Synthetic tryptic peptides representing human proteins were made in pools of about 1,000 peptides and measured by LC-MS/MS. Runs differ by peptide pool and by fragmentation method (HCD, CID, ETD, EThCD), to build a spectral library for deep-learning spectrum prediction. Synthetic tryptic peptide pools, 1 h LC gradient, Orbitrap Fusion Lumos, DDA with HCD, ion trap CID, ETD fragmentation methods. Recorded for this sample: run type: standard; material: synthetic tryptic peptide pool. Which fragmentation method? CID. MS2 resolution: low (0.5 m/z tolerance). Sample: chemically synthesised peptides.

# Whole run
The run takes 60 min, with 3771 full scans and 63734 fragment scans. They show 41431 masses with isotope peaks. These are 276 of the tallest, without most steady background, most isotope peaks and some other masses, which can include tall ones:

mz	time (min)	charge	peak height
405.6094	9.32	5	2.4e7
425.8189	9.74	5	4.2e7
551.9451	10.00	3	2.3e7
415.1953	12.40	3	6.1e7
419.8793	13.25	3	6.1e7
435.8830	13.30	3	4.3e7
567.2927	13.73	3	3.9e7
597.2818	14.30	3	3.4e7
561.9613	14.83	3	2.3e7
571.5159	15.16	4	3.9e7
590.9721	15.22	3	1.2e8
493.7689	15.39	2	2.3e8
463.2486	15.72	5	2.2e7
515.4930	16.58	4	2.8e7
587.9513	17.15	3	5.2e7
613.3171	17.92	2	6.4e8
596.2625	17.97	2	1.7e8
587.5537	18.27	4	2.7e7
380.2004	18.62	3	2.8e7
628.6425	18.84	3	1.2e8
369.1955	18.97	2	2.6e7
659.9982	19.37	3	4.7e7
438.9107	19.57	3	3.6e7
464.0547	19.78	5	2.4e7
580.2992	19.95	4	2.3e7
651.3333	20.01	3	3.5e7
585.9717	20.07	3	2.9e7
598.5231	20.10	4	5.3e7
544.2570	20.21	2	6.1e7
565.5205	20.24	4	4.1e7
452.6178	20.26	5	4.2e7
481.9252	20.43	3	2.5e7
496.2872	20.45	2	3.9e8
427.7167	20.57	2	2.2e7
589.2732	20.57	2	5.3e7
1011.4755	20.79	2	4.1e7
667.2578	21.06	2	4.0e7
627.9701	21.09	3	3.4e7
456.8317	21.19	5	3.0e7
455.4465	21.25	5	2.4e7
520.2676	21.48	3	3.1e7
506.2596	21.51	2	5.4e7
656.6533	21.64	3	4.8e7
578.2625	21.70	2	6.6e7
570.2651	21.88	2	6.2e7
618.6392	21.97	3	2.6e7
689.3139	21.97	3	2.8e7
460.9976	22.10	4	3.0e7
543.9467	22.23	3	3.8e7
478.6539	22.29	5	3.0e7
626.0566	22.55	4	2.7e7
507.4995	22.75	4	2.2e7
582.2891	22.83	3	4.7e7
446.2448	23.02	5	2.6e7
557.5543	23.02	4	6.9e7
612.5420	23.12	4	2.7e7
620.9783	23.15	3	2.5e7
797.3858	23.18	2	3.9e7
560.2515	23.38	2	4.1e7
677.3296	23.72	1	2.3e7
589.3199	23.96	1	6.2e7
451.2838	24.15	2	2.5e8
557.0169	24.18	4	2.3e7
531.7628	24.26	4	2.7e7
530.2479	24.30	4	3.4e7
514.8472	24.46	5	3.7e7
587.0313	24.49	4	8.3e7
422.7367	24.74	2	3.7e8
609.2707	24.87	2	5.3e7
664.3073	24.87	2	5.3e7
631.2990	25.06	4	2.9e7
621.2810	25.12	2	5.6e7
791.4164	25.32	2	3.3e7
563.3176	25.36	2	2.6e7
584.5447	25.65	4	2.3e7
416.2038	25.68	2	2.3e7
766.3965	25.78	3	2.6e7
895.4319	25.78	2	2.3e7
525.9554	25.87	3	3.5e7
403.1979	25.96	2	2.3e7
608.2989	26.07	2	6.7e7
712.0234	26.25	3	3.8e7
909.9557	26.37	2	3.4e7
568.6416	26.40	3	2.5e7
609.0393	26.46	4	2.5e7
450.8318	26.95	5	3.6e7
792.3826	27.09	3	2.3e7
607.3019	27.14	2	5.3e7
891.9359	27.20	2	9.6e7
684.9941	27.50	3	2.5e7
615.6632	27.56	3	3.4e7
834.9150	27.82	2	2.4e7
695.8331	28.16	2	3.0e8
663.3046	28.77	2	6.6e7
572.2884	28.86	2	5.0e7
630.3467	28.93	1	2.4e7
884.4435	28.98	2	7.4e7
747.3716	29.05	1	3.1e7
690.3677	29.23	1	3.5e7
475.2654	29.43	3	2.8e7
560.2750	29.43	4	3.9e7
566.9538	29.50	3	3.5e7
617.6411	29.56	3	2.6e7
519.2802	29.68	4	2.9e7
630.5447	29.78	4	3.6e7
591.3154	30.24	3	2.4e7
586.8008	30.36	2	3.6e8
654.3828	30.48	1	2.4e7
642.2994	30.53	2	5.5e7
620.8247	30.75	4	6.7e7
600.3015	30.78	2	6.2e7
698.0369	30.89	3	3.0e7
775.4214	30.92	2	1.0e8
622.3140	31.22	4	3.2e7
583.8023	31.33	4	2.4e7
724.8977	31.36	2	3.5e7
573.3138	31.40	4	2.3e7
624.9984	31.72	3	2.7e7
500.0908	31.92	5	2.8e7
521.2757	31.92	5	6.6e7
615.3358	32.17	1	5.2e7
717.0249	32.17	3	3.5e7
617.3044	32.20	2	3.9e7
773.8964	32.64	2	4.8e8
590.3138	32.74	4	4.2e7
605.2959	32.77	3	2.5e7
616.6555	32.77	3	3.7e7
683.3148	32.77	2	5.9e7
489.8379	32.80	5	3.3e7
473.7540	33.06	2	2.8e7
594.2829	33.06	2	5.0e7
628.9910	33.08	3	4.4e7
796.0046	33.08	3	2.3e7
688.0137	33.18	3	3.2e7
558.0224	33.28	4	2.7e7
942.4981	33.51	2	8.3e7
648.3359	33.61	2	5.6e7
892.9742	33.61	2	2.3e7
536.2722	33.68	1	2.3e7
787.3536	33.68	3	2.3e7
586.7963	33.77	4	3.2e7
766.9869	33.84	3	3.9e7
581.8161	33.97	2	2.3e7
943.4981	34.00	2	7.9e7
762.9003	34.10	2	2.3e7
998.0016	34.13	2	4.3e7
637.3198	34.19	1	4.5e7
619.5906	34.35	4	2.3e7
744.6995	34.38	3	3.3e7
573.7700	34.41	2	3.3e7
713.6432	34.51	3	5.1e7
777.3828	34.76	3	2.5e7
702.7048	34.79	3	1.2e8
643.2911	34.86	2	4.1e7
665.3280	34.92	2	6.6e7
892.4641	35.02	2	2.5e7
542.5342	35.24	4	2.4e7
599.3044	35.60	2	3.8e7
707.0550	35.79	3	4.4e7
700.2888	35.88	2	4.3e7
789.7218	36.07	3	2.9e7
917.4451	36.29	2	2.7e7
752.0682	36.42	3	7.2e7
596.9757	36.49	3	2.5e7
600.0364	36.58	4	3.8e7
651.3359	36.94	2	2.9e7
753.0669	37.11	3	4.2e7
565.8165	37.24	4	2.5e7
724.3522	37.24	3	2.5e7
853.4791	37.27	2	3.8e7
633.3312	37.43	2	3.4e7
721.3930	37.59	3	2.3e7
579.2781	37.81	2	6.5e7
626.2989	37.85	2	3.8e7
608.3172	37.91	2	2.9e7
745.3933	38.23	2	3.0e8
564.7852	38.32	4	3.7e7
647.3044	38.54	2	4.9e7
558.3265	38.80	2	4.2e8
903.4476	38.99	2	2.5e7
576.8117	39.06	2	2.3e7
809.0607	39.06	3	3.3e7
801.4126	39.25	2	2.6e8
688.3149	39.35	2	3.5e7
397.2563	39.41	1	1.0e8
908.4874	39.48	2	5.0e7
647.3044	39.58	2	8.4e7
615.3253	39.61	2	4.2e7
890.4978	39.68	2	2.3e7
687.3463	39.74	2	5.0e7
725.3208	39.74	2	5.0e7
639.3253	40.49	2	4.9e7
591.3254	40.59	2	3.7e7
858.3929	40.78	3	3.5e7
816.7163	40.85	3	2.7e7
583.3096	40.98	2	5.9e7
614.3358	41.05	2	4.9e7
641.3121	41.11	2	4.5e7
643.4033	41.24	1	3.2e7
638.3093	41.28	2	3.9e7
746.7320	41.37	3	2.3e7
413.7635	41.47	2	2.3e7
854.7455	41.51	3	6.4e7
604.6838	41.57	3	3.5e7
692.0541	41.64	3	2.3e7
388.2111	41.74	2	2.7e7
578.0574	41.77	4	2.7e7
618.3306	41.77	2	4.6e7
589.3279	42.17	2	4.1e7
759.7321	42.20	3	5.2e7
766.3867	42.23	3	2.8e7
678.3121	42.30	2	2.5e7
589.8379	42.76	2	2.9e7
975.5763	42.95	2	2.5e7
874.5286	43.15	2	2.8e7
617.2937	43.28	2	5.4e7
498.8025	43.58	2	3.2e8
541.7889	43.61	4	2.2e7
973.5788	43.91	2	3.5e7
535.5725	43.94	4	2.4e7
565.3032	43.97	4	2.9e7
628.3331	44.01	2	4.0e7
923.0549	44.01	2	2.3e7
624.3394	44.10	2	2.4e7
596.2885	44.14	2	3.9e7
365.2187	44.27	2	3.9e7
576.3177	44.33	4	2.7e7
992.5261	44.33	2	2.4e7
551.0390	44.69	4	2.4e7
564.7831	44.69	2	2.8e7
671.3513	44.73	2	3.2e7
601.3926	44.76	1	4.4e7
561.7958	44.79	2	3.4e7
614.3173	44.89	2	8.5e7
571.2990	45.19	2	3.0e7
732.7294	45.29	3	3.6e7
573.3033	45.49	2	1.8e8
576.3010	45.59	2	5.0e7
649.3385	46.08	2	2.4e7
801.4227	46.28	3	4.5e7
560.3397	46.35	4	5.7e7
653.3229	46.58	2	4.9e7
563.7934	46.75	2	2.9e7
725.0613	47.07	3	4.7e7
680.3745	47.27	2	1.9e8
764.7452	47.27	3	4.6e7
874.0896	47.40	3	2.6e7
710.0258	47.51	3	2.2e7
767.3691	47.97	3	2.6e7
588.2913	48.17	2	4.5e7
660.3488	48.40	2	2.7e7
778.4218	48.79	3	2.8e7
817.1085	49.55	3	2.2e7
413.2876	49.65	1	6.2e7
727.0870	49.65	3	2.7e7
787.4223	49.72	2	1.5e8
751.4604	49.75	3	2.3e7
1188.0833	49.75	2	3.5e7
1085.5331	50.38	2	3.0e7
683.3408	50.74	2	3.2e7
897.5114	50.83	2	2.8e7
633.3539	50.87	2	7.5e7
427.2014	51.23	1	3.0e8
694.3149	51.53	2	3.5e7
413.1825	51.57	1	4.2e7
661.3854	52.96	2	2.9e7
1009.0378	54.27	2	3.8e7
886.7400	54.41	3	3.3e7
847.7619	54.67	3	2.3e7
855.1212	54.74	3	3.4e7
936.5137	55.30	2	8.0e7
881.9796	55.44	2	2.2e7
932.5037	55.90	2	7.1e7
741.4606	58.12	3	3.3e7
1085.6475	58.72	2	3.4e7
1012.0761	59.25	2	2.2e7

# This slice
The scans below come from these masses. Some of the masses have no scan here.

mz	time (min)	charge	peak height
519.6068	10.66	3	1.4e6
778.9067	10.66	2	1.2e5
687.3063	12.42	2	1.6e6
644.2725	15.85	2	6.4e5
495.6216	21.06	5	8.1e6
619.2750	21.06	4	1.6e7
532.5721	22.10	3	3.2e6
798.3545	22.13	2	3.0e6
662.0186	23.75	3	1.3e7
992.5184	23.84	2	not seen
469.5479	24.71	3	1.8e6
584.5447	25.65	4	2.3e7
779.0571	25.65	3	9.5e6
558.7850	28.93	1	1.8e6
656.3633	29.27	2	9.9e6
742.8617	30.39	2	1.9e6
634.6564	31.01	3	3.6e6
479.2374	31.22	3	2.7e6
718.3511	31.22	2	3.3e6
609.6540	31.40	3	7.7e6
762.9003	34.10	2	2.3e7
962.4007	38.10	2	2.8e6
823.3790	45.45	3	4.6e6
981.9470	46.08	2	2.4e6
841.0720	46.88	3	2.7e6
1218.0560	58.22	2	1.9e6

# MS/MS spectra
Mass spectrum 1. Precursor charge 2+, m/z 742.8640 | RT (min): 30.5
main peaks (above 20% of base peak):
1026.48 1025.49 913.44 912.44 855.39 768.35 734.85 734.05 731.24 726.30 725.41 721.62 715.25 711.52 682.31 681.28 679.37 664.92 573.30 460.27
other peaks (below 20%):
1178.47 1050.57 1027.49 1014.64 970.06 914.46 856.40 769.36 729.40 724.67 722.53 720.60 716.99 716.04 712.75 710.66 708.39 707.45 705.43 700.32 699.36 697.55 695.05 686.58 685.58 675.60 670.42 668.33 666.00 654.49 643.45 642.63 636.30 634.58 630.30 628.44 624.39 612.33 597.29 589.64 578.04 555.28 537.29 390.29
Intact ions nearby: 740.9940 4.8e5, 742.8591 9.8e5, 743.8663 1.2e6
Annotation: 390.29 (y3); 537.29 (y4); 624.39 (y5); 681.28 (y6); 768.35 (y7); 855.39 (y8); 912.44 (y9); 1025.49 (y10); 460.27 (b4); 573.30 (b5); 630.30 (b6); 555.28 (b5-H2O); 612.33 (b6-H2O); 699.36 (b7-H2O); 734.05 (parent-H2O^2+); 769.36 (y7 isotope); 856.40 (y8 isotope); 913.44 (y9 isotope); 1026.48 (y10 isotope)
Best candidate: LSC(cam)VIGSSGSFSQR
Estimated confidence: 99%

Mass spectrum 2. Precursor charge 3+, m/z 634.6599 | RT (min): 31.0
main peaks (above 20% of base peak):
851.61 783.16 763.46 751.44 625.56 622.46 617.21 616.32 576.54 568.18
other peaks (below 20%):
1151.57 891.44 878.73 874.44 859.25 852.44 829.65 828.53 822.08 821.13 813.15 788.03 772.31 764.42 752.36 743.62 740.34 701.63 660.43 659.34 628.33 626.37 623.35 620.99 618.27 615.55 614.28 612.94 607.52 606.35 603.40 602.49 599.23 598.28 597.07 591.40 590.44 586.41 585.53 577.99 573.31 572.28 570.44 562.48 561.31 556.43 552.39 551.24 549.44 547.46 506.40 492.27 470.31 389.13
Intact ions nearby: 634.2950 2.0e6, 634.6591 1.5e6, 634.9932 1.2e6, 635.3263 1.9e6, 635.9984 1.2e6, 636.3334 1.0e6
Annotation: 763.46 (y6); 891.44 (y7); 1151.57 (y9); 576.54 (y9^2+); 701.63 (y11^2+); 783.16 (y12^2+); 851.61 (y13^2+); 568.18 (y13^3+); 614.28 (b5); 751.44 (b6); 506.40 (b8^2+); 570.44 (b9^2+); 740.34 (b12^2+); 822.08 (b13^2+); 813.15 (b13-H2O^2+); 752.36 (b6 isotope); 764.42 (y6 isotope)
Best candidate: SLHYIHPYQPNEYLK
Estimated confidence: 99%

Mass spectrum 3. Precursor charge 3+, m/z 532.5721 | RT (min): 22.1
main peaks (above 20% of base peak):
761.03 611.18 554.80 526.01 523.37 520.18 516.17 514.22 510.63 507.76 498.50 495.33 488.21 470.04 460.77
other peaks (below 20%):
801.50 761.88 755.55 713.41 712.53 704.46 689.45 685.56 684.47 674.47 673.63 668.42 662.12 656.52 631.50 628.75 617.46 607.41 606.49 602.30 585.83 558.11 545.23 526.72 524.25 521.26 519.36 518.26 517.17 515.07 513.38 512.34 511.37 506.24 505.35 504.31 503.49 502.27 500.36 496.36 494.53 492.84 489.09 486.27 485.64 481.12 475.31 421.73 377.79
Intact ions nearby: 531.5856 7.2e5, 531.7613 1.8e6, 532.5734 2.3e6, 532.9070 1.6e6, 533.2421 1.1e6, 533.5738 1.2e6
Annotation: 607.41 (y6); 377.79 (y7^2+); 554.80 (y10^2+); 488.21 (b4); 421.73 (b7^2+); 495.33 (b8^2+); 704.46 (b12^2+); 761.03 (b13^2+); 507.76 (b13^3+); 489.09 (b4 isotope)
Best candidate: DKEDPQEM(ox)PHSPLG
Estimated confidence: 99%

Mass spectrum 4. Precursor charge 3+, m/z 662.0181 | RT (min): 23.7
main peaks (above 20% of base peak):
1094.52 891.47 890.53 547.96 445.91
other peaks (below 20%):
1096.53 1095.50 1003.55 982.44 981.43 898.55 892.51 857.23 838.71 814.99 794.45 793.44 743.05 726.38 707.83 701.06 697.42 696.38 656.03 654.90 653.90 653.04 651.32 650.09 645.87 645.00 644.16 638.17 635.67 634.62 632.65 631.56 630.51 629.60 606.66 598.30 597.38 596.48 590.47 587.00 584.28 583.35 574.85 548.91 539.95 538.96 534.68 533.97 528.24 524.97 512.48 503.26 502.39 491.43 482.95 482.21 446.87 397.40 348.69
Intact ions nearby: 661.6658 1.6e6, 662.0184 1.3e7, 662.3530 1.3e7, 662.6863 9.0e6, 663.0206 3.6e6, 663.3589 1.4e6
Annotation: 793.44 (y8); 397.40 (y8^2+); 890.53 (y9); 445.91 (y9^2+); 502.39 (y10^2+); 981.43 (b11); 491.43 (b11^2+); 1094.52 (b12); 547.96 (b12^2+); 596.48 (b13^2+); 538.96 (b12-H2O^2+); 794.45 (y8 isotope); 891.47 (y9 isotope); 982.44 (b11 isotope); 1095.50 (b12 isotope)
Best candidate: ARPAGSDAPSALPPPAAGQPR
Estimated confidence: 99%

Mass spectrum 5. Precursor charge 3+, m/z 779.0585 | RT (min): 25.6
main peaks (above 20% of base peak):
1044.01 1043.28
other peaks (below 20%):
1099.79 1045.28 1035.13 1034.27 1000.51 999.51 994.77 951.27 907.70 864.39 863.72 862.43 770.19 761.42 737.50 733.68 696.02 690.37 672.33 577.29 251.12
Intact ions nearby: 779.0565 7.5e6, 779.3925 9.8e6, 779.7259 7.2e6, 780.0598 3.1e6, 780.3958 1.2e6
Annotation: 1043.28 (y20^2+); 696.02 (y20^3+); 251.12 (b2); 1045.28 (b20^2+); 1034.27 (y20-H2O^2+)
Best candidate: HLPSSSPFQQQVHSSSVNAAAR
Estimated confidence: 90%

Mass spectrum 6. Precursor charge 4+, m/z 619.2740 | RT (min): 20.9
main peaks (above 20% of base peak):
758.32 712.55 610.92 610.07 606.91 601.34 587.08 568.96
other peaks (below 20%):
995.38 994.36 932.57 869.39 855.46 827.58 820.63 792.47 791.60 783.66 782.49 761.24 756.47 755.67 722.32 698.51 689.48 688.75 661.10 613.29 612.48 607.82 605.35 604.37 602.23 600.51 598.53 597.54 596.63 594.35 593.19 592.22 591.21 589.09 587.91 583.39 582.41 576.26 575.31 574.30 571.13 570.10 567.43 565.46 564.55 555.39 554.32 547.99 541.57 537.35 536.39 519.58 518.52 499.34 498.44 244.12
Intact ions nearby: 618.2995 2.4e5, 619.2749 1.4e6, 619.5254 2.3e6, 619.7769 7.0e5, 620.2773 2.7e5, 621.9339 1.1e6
Annotation: 601.34 (y4); 761.24 (y5); 698.51 (y11^2+); 791.60 (y13^2+); 855.46 (y14^2+); 932.57 (y16^2+); 712.55 (y19^3+); 758.32 (y20^3+); 568.96 (b12^2+); 593.19 (b6-H2O); 583.39 (a6 or y4-H2O); 602.23 (y4 isotope)
Best candidate: AMHASLPGKADGQQSSFC(cam)HC(cam)ER
Estimated confidence: 99%

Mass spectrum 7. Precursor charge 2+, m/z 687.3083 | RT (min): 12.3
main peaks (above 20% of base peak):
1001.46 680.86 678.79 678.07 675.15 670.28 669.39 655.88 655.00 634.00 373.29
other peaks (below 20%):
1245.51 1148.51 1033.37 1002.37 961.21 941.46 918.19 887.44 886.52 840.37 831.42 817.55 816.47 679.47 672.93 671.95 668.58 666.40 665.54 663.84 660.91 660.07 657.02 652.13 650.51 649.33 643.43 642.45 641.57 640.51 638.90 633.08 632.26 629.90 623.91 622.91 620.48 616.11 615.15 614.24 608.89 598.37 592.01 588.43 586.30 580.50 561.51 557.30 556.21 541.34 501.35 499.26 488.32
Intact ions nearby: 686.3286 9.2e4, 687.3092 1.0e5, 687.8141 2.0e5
Annotation: 373.29 (y3); 488.32 (y4); 817.55 (y7); 1033.37 (y9); 1148.51 (y10); 1245.51 (y11); 557.30 (b5); 886.52 (b8); 1001.46 (b9); 669.39 (b6-NH3); 678.07 (parent-H2O^2+); 670.28 (b6-NH3 isotope); 887.44 (b8 isotope); 1002.37 (b9 isotope)
Best candidate: KPDTDEAEDPEK
Estimated confidence: 99%

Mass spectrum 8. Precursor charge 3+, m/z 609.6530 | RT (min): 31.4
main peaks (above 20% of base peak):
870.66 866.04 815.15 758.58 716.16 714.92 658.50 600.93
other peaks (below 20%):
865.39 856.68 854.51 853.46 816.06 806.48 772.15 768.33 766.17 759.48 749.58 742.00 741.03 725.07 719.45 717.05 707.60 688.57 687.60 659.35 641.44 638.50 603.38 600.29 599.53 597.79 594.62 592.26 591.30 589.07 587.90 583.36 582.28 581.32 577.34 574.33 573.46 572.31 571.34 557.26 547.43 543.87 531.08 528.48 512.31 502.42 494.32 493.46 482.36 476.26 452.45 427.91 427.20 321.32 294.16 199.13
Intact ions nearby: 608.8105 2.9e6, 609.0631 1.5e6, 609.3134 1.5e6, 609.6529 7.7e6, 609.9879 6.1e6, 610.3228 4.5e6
Annotation: 641.44 (y6); 321.32 (y6^2+); 853.46 (y8); 427.20 (y8^2+); 658.50 (y12^2+); 714.92 (y13^2+); 758.58 (y14^2+); 815.15 (y15^2+); 865.39 (y16^2+); 199.13 (b2); 512.31 (b5); 294.16 (b3-H2O); 494.32 (b5-H2O); 581.32 (b6-H2O); 571.34 (y10^2+ or a6); 854.51 (y8 isotope)
Best candidate: PTISLSSC(cam)QPDLRPAGK
Estimated confidence: 99%

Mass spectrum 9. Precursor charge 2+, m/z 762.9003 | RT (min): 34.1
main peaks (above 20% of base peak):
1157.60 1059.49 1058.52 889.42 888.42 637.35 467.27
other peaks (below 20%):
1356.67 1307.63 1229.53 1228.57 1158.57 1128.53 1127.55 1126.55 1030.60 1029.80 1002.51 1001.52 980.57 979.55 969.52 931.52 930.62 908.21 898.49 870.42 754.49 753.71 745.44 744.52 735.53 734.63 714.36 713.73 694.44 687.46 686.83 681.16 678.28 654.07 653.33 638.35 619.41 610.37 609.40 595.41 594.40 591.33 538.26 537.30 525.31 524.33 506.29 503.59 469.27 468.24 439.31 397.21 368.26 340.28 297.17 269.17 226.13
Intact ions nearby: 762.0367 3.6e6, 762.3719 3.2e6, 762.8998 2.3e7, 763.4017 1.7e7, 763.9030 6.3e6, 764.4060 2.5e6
Annotation: 591.33 (y5); 678.28 (y6); 888.42 (y8); 1001.52 (y9); 1058.52 (y10); 1157.60 (y11); 1228.57 (y12); 1356.67 (y14); 714.36 (y15^2+); 226.13 (b3); 297.17 (b4); 368.26 (b5); 467.27 (b6); 524.33 (b7); 637.35 (b8); 1307.63 (b14); 870.42 (y8-H2O); 506.29 (b7-H2O); 619.41 (b8-H2O); 269.17 (a4); 340.28 (a5); 439.31 (a6); 609.40 (a8); 753.71 (parent-H2O^2+); 468.24 (b6 isotope); 525.31 (b7 isotope); 638.35 (b8 isotope); 889.42 (y8 isotope); 1002.51 (y9 isotope); 1059.49 (y10 isotope); 1158.57 (y11 isotope); 1229.53 (y12 isotope)
Best candidate: PAGAAVGIPLSEDEAK
Estimated confidence: 99%

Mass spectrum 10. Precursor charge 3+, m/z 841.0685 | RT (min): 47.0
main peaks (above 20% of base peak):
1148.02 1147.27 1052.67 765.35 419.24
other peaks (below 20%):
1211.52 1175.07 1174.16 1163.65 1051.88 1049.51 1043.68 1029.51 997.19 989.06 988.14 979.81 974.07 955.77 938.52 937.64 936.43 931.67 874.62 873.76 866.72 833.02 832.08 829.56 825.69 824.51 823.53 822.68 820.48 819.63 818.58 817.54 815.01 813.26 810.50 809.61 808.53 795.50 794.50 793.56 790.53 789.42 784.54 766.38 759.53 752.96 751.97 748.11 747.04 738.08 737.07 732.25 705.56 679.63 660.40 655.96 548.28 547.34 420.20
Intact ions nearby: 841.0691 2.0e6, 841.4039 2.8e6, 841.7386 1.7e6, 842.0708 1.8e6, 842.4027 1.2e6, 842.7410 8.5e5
Annotation: 419.24 (y3); 547.34 (y4); 660.40 (y5); 789.42 (y6); 936.43 (y7); 1049.51 (y8); 1163.65 (y9); 655.96 (y10^2+); 1147.27 (y19^2+); 737.07 (b13^2+); 793.56 (b14^2+); 931.67 (b16^2+); 988.14 (b17^2+); 1051.88 (b18^2+); 1174.16 (b20^2+); 765.35 (y12^2+ or y19^3+); 420.20 (y3 isotope); 548.28 (y4 isotope); 790.53 (y6 isotope)
Best candidate: VEPGEQEHSFAFNIM(ox)EIQPFR
Estimated confidence: 99%

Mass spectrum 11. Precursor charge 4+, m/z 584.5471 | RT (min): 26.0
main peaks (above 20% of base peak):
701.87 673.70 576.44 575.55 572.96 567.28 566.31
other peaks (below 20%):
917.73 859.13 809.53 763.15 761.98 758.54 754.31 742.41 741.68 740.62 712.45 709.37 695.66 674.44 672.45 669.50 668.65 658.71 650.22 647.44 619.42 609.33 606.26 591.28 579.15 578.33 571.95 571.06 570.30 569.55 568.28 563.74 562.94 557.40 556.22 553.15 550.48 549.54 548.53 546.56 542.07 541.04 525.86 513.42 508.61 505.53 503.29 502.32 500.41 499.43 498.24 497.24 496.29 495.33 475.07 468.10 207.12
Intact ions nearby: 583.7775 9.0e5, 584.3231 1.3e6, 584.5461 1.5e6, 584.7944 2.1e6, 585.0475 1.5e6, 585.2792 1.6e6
Annotation: 502.32 (y5); 500.41 (y10^2+); 609.33 (b6); 619.42 (b11^2+); 917.73 (b17^2+); 591.28 (b6-H2O)
Best candidate: HLPSSSPFQQQVHSSSVNAAAR
Estimated confidence: 90%

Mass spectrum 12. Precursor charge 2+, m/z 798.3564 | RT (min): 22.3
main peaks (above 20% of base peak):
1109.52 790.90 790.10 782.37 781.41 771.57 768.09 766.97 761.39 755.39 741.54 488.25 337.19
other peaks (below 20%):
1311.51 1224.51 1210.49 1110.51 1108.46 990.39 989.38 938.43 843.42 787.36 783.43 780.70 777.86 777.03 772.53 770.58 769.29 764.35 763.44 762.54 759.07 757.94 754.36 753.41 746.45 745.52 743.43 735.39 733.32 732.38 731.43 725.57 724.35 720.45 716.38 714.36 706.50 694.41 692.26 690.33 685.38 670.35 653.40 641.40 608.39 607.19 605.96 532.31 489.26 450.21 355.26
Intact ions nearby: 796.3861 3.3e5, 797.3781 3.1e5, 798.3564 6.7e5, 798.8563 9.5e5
Annotation: 607.19 (y6); 754.36 (y7); 1108.46 (y10); 488.25 (b4); 989.38 (b8); 685.38 (a6); 355.26 (b3-H2O or y4-H2O); 489.26 (b4 isotope)
Best candidate: DKEDPQEM(ox)PHSPLG
Estimated confidence: 50%

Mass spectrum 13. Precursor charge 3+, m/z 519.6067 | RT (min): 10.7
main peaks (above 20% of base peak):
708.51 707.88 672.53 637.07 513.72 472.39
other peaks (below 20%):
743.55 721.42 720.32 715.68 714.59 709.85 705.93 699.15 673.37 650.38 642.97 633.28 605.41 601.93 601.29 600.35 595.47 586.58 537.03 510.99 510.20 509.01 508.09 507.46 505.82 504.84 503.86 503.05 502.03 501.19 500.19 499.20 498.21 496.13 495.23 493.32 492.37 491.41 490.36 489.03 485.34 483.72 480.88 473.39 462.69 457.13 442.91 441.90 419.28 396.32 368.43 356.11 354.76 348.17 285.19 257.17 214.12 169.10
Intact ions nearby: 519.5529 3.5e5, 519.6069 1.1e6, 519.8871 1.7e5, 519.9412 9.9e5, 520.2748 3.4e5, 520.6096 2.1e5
Annotation: 601.29 (y11^2+); 637.07 (y12^2+); 672.53 (y13^2+); 707.88 (y14^2+); 472.39 (y14^3+); 743.55 (y15^2+); 214.12 (b3); 285.19 (b4); 356.11 (b5); 485.34 (b6); 510.20 (y5-H2O); 513.72 (parent-H2O^3+)
Best candidate: AAAAAEQQSSNGPVKK
Estimated confidence: 99%

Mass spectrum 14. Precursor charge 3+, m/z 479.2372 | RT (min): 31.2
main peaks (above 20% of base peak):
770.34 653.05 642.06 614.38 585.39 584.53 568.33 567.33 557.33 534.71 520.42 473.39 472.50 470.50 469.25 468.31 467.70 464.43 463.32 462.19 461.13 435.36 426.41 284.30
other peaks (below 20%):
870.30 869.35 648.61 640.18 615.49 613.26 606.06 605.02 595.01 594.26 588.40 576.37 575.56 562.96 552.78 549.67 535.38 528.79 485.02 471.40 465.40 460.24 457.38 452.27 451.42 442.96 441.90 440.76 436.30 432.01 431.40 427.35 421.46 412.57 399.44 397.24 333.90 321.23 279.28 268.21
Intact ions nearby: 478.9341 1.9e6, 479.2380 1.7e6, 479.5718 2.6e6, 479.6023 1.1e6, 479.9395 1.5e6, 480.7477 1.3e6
Annotation: 397.24 (y3); 468.31 (y4); 567.33 (y5); 333.90 (y6^2+); 470.50 (y9^2+); 576.37 (y11^2+); 770.34 (b7); 869.35 (b8); 435.36 (b8^2+); 485.02 (b9^2+); 520.42 (b10^2+); 584.53 (b11^2+); 653.05 (b12^2+); 594.26 (b5-H2O); 469.25 (y4 isotope); 568.33 (y5 isotope)
Best candidate: FHDPDSAVVAQHL
Estimated confidence: 99%

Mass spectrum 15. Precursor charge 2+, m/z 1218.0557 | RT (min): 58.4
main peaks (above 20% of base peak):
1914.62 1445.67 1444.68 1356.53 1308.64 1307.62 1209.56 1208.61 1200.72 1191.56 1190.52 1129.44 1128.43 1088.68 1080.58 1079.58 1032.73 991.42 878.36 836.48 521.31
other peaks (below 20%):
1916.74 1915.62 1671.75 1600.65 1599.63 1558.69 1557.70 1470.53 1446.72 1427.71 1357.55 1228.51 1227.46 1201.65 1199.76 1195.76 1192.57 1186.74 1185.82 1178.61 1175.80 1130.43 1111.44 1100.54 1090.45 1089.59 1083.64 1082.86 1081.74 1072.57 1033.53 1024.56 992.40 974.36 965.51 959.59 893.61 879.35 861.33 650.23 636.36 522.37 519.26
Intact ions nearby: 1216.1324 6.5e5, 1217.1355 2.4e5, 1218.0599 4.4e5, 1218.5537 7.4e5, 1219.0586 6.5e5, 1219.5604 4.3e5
Annotation: 521.31 (y4); 636.36 (y5); 836.48 (y7); 965.51 (y8); 1079.58 (y9); 1208.61 (y10); 1307.62 (y11); 1444.68 (y12); 1557.70 (y13); 1671.75 (y14); 893.61 (y15^2+); 1032.73 (y17^2+); 519.26 (b4); 650.23 (b5); 878.36 (b7); 991.42 (b8); 1128.43 (b9); 1227.46 (b10); 1356.53 (b11); 1470.53 (b12); 1599.63 (b13); 1088.68 (b18^2+); 1427.71 (y12-NH3); 861.33 (b7-NH3); 974.36 (b8-NH3); 1111.44 (b9-NH3); 1100.54 (a9); 522.37 (y4 isotope); 879.35 (b7 isotope); 992.40 (b8 isotope); 1080.58 (y9 isotope); 1129.44 (b9 isotope); 1228.51 (b10 isotope); 1308.64 (y11 isotope); 1357.55 (b11 isotope); 1445.67 (y12 isotope); 1558.69 (y13 isotope); 1600.65 (b13 isotope)
Best candidate: C(pyrocam)IDFMNNIHVENESLDNFLK
Estimated confidence: 75%

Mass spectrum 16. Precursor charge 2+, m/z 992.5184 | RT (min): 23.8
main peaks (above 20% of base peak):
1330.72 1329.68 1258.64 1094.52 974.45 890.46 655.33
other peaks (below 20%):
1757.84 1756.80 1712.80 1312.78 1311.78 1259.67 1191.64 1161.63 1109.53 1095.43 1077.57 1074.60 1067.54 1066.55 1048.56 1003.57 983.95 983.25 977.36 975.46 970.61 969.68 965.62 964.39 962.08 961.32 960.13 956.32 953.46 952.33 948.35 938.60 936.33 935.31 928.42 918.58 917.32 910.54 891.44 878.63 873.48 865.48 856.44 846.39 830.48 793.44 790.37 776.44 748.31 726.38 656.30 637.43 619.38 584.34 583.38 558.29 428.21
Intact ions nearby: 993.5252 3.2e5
Same neutral mass as scan 4, in a different charge state and at about the same time. Shared peaks include that scan's b12, y8 and y9.
Annotation: 793.44 (y8); 890.46 (y9); 1003.57 (y10); 1074.60 (y11); 1161.63 (y12); 1258.64 (y13); 1329.68 (y14); 830.48 (y18^2+); 1756.80 (y19); 655.33 (b7); 726.38 (b8); 910.54 (b10); 1094.52 (b12); 1191.64 (b13); 1712.80 (b19); 776.44 (y8-NH3); 873.48 (y9-NH3); 1311.78 (y14-H2O); 964.39 (b11-NH3); 1077.57 (b12-NH3); 1066.55 (a12); 983.25 (parent-H2O^2+); 656.30 (b7 isotope); 891.44 (y9 isotope); 1095.43 (b12 isotope); 1259.67 (y13 isotope); 1330.72 (y14 isotope); 1757.84 (y19 isotope)
Best candidate: ARPAGSDAPSALPPPAAGQPR
Estimated confidence: 90%

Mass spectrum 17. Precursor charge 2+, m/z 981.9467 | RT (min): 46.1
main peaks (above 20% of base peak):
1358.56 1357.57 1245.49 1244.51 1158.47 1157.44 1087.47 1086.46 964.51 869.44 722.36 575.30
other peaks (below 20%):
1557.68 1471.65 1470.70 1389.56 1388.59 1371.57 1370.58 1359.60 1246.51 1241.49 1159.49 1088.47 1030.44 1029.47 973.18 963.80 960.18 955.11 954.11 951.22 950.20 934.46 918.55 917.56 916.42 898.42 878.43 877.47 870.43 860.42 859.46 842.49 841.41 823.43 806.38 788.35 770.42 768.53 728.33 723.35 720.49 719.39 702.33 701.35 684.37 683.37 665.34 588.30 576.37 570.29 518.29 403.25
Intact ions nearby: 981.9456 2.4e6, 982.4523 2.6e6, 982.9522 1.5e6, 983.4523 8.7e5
Annotation: 403.25 (y3); 518.29 (y4); 575.30 (y5); 722.36 (y6); 869.44 (y7); 1029.47 (y8); 1086.46 (y9); 1157.44 (y10); 1244.51 (y11); 1357.57 (y12); 1470.70 (y13); 1557.68 (y14); 719.39 (b8); 806.38 (b9); 877.47 (b10); 934.46 (b11); 1241.49 (b13); 1388.59 (b14); 570.29 (y10-H2O^2+); 770.42 (y14-H2O^2+); 588.30 (b7-H2O); 701.35 (b8-H2O); 788.35 (b9-H2O); 859.46 (b10-H2O); 916.42 (b11-H2O); 1370.58 (b14-H2O); 973.18 (parent-H2O^2+); 576.37 (y5 isotope); 720.49 (b8 isotope); 723.35 (y6 isotope); 860.42 (b10-H2O isotope); 870.43 (y7 isotope); 878.43 (b10 isotope); 917.56 (b11-H2O isotope); 1030.44 (y8 isotope); 1087.47 (y9 isotope); 1158.47 (y10 isotope); 1245.49 (y11 isotope); 1358.56 (y12 isotope); 1371.57 (b14-H2O isotope); 1389.56 (b14 isotope); 1471.65 (y13 isotope)
Best candidate: SGSSSSLLSAGC(cam)FFGDEVR
Estimated confidence: 99%

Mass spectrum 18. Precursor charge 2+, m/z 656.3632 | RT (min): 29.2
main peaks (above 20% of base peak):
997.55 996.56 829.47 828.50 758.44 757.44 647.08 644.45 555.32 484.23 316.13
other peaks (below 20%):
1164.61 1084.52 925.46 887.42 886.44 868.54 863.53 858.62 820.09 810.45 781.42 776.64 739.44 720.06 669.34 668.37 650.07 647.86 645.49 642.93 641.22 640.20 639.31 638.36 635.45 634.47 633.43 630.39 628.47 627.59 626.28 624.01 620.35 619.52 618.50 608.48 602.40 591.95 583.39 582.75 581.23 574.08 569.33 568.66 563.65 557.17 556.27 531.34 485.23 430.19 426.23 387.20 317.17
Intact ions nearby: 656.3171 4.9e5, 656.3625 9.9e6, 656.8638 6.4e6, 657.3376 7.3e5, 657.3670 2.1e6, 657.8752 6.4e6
Annotation: 316.13 (y3); 387.20 (y4); 484.23 (y5); 555.32 (y6); 668.37 (y7); 781.42 (y8); 868.54 (y9); 1084.52 (y11); 531.34 (b5); 644.45 (b6); 757.44 (b7); 828.50 (b8); 925.46 (b9); 996.56 (b10); 1164.61 (b12); 582.75 (b12^2+); 426.23 (b4-H2O); 626.28 (b6-H2O); 739.44 (b7-H2O); 810.45 (b8-H2O); 647.08 (parent-H2O^2+); 485.23 (y5 isotope); 556.27 (y6 isotope); 645.49 (b6 isotope); 669.34 (y7 isotope); 758.44 (b7 isotope); 829.47 (b8 isotope); 997.55 (b10 isotope)
Best candidate: VKESSIIAPAPAE
Estimated confidence: 99%

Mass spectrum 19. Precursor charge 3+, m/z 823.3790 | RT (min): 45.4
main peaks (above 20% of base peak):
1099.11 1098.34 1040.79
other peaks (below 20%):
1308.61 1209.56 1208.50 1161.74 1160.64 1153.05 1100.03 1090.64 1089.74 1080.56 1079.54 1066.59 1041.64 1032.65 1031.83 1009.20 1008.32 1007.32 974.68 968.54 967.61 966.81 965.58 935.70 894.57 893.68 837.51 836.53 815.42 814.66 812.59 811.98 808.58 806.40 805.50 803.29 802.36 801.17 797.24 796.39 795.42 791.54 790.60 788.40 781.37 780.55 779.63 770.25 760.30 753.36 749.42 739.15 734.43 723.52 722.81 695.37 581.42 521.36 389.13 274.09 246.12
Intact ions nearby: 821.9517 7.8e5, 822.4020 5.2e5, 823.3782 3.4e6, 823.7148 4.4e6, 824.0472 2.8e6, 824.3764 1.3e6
Annotation: 521.36 (y4); 749.42 (y6); 1079.54 (y9); 1208.50 (y10); 722.81 (y12^2+); 779.63 (y13^2+); 893.68 (y15^2+); 966.81 (y16^2+); 1040.79 (y17^2+); 1098.34 (y18^2+); 274.09 (b2); 389.13 (b3); 695.37 (b11^2+); 246.12 (a2); 836.53 (y7 or y14^2+)
Best candidate: C(cam)IDFM(ox)NNIHVENESLDNFLK
Estimated confidence: 99%

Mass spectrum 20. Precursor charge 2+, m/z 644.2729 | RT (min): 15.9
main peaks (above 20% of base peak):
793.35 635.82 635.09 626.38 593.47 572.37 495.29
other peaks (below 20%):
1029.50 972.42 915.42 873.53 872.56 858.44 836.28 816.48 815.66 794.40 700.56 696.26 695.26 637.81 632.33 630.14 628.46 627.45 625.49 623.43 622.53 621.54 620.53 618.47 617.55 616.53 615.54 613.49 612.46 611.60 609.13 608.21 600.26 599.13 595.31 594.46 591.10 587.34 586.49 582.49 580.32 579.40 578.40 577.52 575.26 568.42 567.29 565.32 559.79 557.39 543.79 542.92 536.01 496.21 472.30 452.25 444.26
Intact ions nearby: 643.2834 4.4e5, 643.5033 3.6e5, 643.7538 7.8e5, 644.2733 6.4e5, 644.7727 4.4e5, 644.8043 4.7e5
Annotation: 452.25 (y4); 567.29 (y5); 695.26 (y6); 858.44 (y7); 915.42 (y8); 972.42 (y9); 1029.50 (y10); 543.79 (y11^2+); 572.37 (y12^2+); 836.28 (b10); 575.26 (b8-H2O); 635.09 (parent-H2O^2+); 568.42 (y5 isotope); 696.26 (y6 isotope)
Best candidate: GSGGGGGYQDGGYR
Estimated confidence: 99%

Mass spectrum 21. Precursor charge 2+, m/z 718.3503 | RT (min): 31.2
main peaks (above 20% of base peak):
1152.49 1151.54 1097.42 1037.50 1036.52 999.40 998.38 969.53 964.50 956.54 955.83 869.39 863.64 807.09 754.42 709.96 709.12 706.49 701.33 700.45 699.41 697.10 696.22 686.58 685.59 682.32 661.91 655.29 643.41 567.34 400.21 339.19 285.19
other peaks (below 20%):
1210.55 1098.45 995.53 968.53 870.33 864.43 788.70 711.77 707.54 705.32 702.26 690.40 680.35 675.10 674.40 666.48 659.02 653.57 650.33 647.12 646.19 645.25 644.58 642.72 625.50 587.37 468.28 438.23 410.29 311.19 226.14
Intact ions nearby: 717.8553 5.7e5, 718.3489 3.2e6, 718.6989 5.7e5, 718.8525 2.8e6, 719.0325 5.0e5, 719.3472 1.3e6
Same neutral mass as scan 14, at another charge and at about the same time. The peaks in common include scan 14's b8, y4 and y5.
Annotation: 468.28 (y4); 567.34 (y5); 666.48 (y6); 1036.52 (y10); 1151.54 (y11); 285.19 (b2); 400.21 (b3); 699.41 (b6); 869.39 (b8); 968.53 (b9); 709.12 (parent-H2O^2+); 870.33 (b8 isotope); 1037.50 (y10 isotope); 1152.49 (y11 isotope)
Best candidate: FHDPDSAVVAQHL
Estimated confidence: 99%

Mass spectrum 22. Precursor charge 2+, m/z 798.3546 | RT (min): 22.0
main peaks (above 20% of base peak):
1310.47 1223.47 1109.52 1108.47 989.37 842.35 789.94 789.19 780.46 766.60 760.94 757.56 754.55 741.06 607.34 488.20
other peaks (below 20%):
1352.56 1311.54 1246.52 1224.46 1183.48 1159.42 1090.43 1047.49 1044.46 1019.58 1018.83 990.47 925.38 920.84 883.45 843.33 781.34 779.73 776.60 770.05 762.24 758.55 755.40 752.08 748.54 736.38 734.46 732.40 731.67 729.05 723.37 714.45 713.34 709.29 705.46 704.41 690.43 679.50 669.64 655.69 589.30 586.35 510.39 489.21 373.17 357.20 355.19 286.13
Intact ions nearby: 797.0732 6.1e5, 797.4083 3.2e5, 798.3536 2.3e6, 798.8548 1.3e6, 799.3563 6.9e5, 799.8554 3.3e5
Same neutral mass as scan 3, in a different charge state and at about the same time. The peaks in common include scan 3's b4, b12^2+, b13^2+ and y6.
Annotation: 286.13 (y3); 510.39 (y5); 607.34 (y6); 754.55 (y7); 883.45 (y8); 1108.47 (y10); 1352.56 (y12); 741.06 (y13^2+); 488.20 (b4); 713.34 (b6); 842.35 (b7); 989.37 (b8); 1310.47 (b11); 704.41 (b12^2+); 760.94 (b13^2+); 589.30 (y6-H2O); 736.38 (y7-H2O); 1090.43 (y10-H2O); 355.19 (b3-H2O or y4-H2O); 373.17 (b3 or y4); 1223.47 (y11 or b10); 789.19 (parent-H2O^2+); 489.21 (b4 isotope); 755.40 (y7 isotope); 843.33 (b7 isotope); 990.47 (b8 isotope); 1109.52 (y10 isotope); 1311.54 (b11 isotope)
Best candidate: DKEDPQEM(ox)PHSPLG
Estimated confidence: 99%

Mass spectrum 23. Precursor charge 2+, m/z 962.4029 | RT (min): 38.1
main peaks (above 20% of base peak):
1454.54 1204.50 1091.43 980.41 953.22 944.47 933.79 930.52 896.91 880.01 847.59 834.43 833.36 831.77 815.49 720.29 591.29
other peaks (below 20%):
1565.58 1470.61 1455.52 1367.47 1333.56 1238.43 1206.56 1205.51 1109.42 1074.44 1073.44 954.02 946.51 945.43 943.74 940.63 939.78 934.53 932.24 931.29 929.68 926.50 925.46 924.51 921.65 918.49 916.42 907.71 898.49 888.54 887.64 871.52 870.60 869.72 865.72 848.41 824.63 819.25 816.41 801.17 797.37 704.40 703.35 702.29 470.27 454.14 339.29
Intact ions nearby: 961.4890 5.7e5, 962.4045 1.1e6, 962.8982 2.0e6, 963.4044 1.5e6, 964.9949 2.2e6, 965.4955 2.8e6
Annotation: 454.14 (y3); 591.29 (y4); 720.29 (y5); 833.36 (y6); 980.41 (y7); 1109.42 (y8); 1238.43 (y9); 1367.47 (y10); 1454.54 (y11); 896.91 (y14^2+); 470.27 (b4); 815.49 (b7); 944.47 (b8); 1091.43 (b9); 1204.50 (b10); 1333.56 (b11); 1470.61 (b12); 880.01 (b14^2+); 1565.58 (y12-NH3); 797.37 (b7-H2O); 1073.44 (b9-H2O); 916.42 (a8); 953.22 (parent-H2O^2+); 816.41 (b7 isotope); 834.43 (y6 isotope); 945.43 (b8 isotope); 1205.51 (b10 isotope); 1455.52 (y11 isotope)
Best candidate: MPLQSEEEFIEHC(cam)QM(ox)
Estimated confidence: 50%
Could also be: MPLQSEEEFLEHC(cam)QM(ox) - 50%

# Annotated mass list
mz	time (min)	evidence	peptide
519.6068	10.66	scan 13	AAAAAEQQSSNGPVKK
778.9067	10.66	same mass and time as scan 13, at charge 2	AAAAAEQQSSNGPVKK
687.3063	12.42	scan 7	KPDTDEAEDPEK
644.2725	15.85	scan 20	GSGGGGGYQDGGYR
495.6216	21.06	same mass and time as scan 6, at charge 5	AMHASLPGKADGQQSSFC(cam)HC(cam)ER
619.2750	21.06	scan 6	AMHASLPGKADGQQSSFC(cam)HC(cam)ER
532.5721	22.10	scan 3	DKEDPQEM(ox)PHSPLG
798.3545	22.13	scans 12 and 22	DKEDPQEM(ox)PHSPLG
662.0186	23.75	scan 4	ARPAGSDAPSALPPPAAGQPR
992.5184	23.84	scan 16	ARPAGSDAPSALPPPAAGQPR
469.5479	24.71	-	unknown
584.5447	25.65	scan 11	HLPSSSPFQQQVHSSSVNAAAR
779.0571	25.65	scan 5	HLPSSSPFQQQVHSSSVNAAAR
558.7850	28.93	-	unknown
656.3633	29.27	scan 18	VKESSIIAPAPAE
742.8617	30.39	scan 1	LSC(cam)VIGSSGSFSQR
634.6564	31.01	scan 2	SLHYIHPYQPNEYLK
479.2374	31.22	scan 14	FHDPDSAVVAQHL
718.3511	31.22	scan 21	FHDPDSAVVAQHL
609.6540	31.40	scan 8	PTISLSSC(cam)QPDLRPAGK
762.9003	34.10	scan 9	PAGAAVGIPLSEDEAK
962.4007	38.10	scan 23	MPLQSEEEFIEHC(cam)QM(ox) (I or L uncertain)
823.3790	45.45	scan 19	C(cam)IDFM(ox)NNIHVENESLDNFLK
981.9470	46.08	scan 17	SGSSSSLLSAGC(cam)FFGDEVR
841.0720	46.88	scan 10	VEPGEQEHSFAFNIM(ox)EIQPFR
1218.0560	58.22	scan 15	C(pyrocam)IDFMNNIHVENESLDNFLK (uncertain)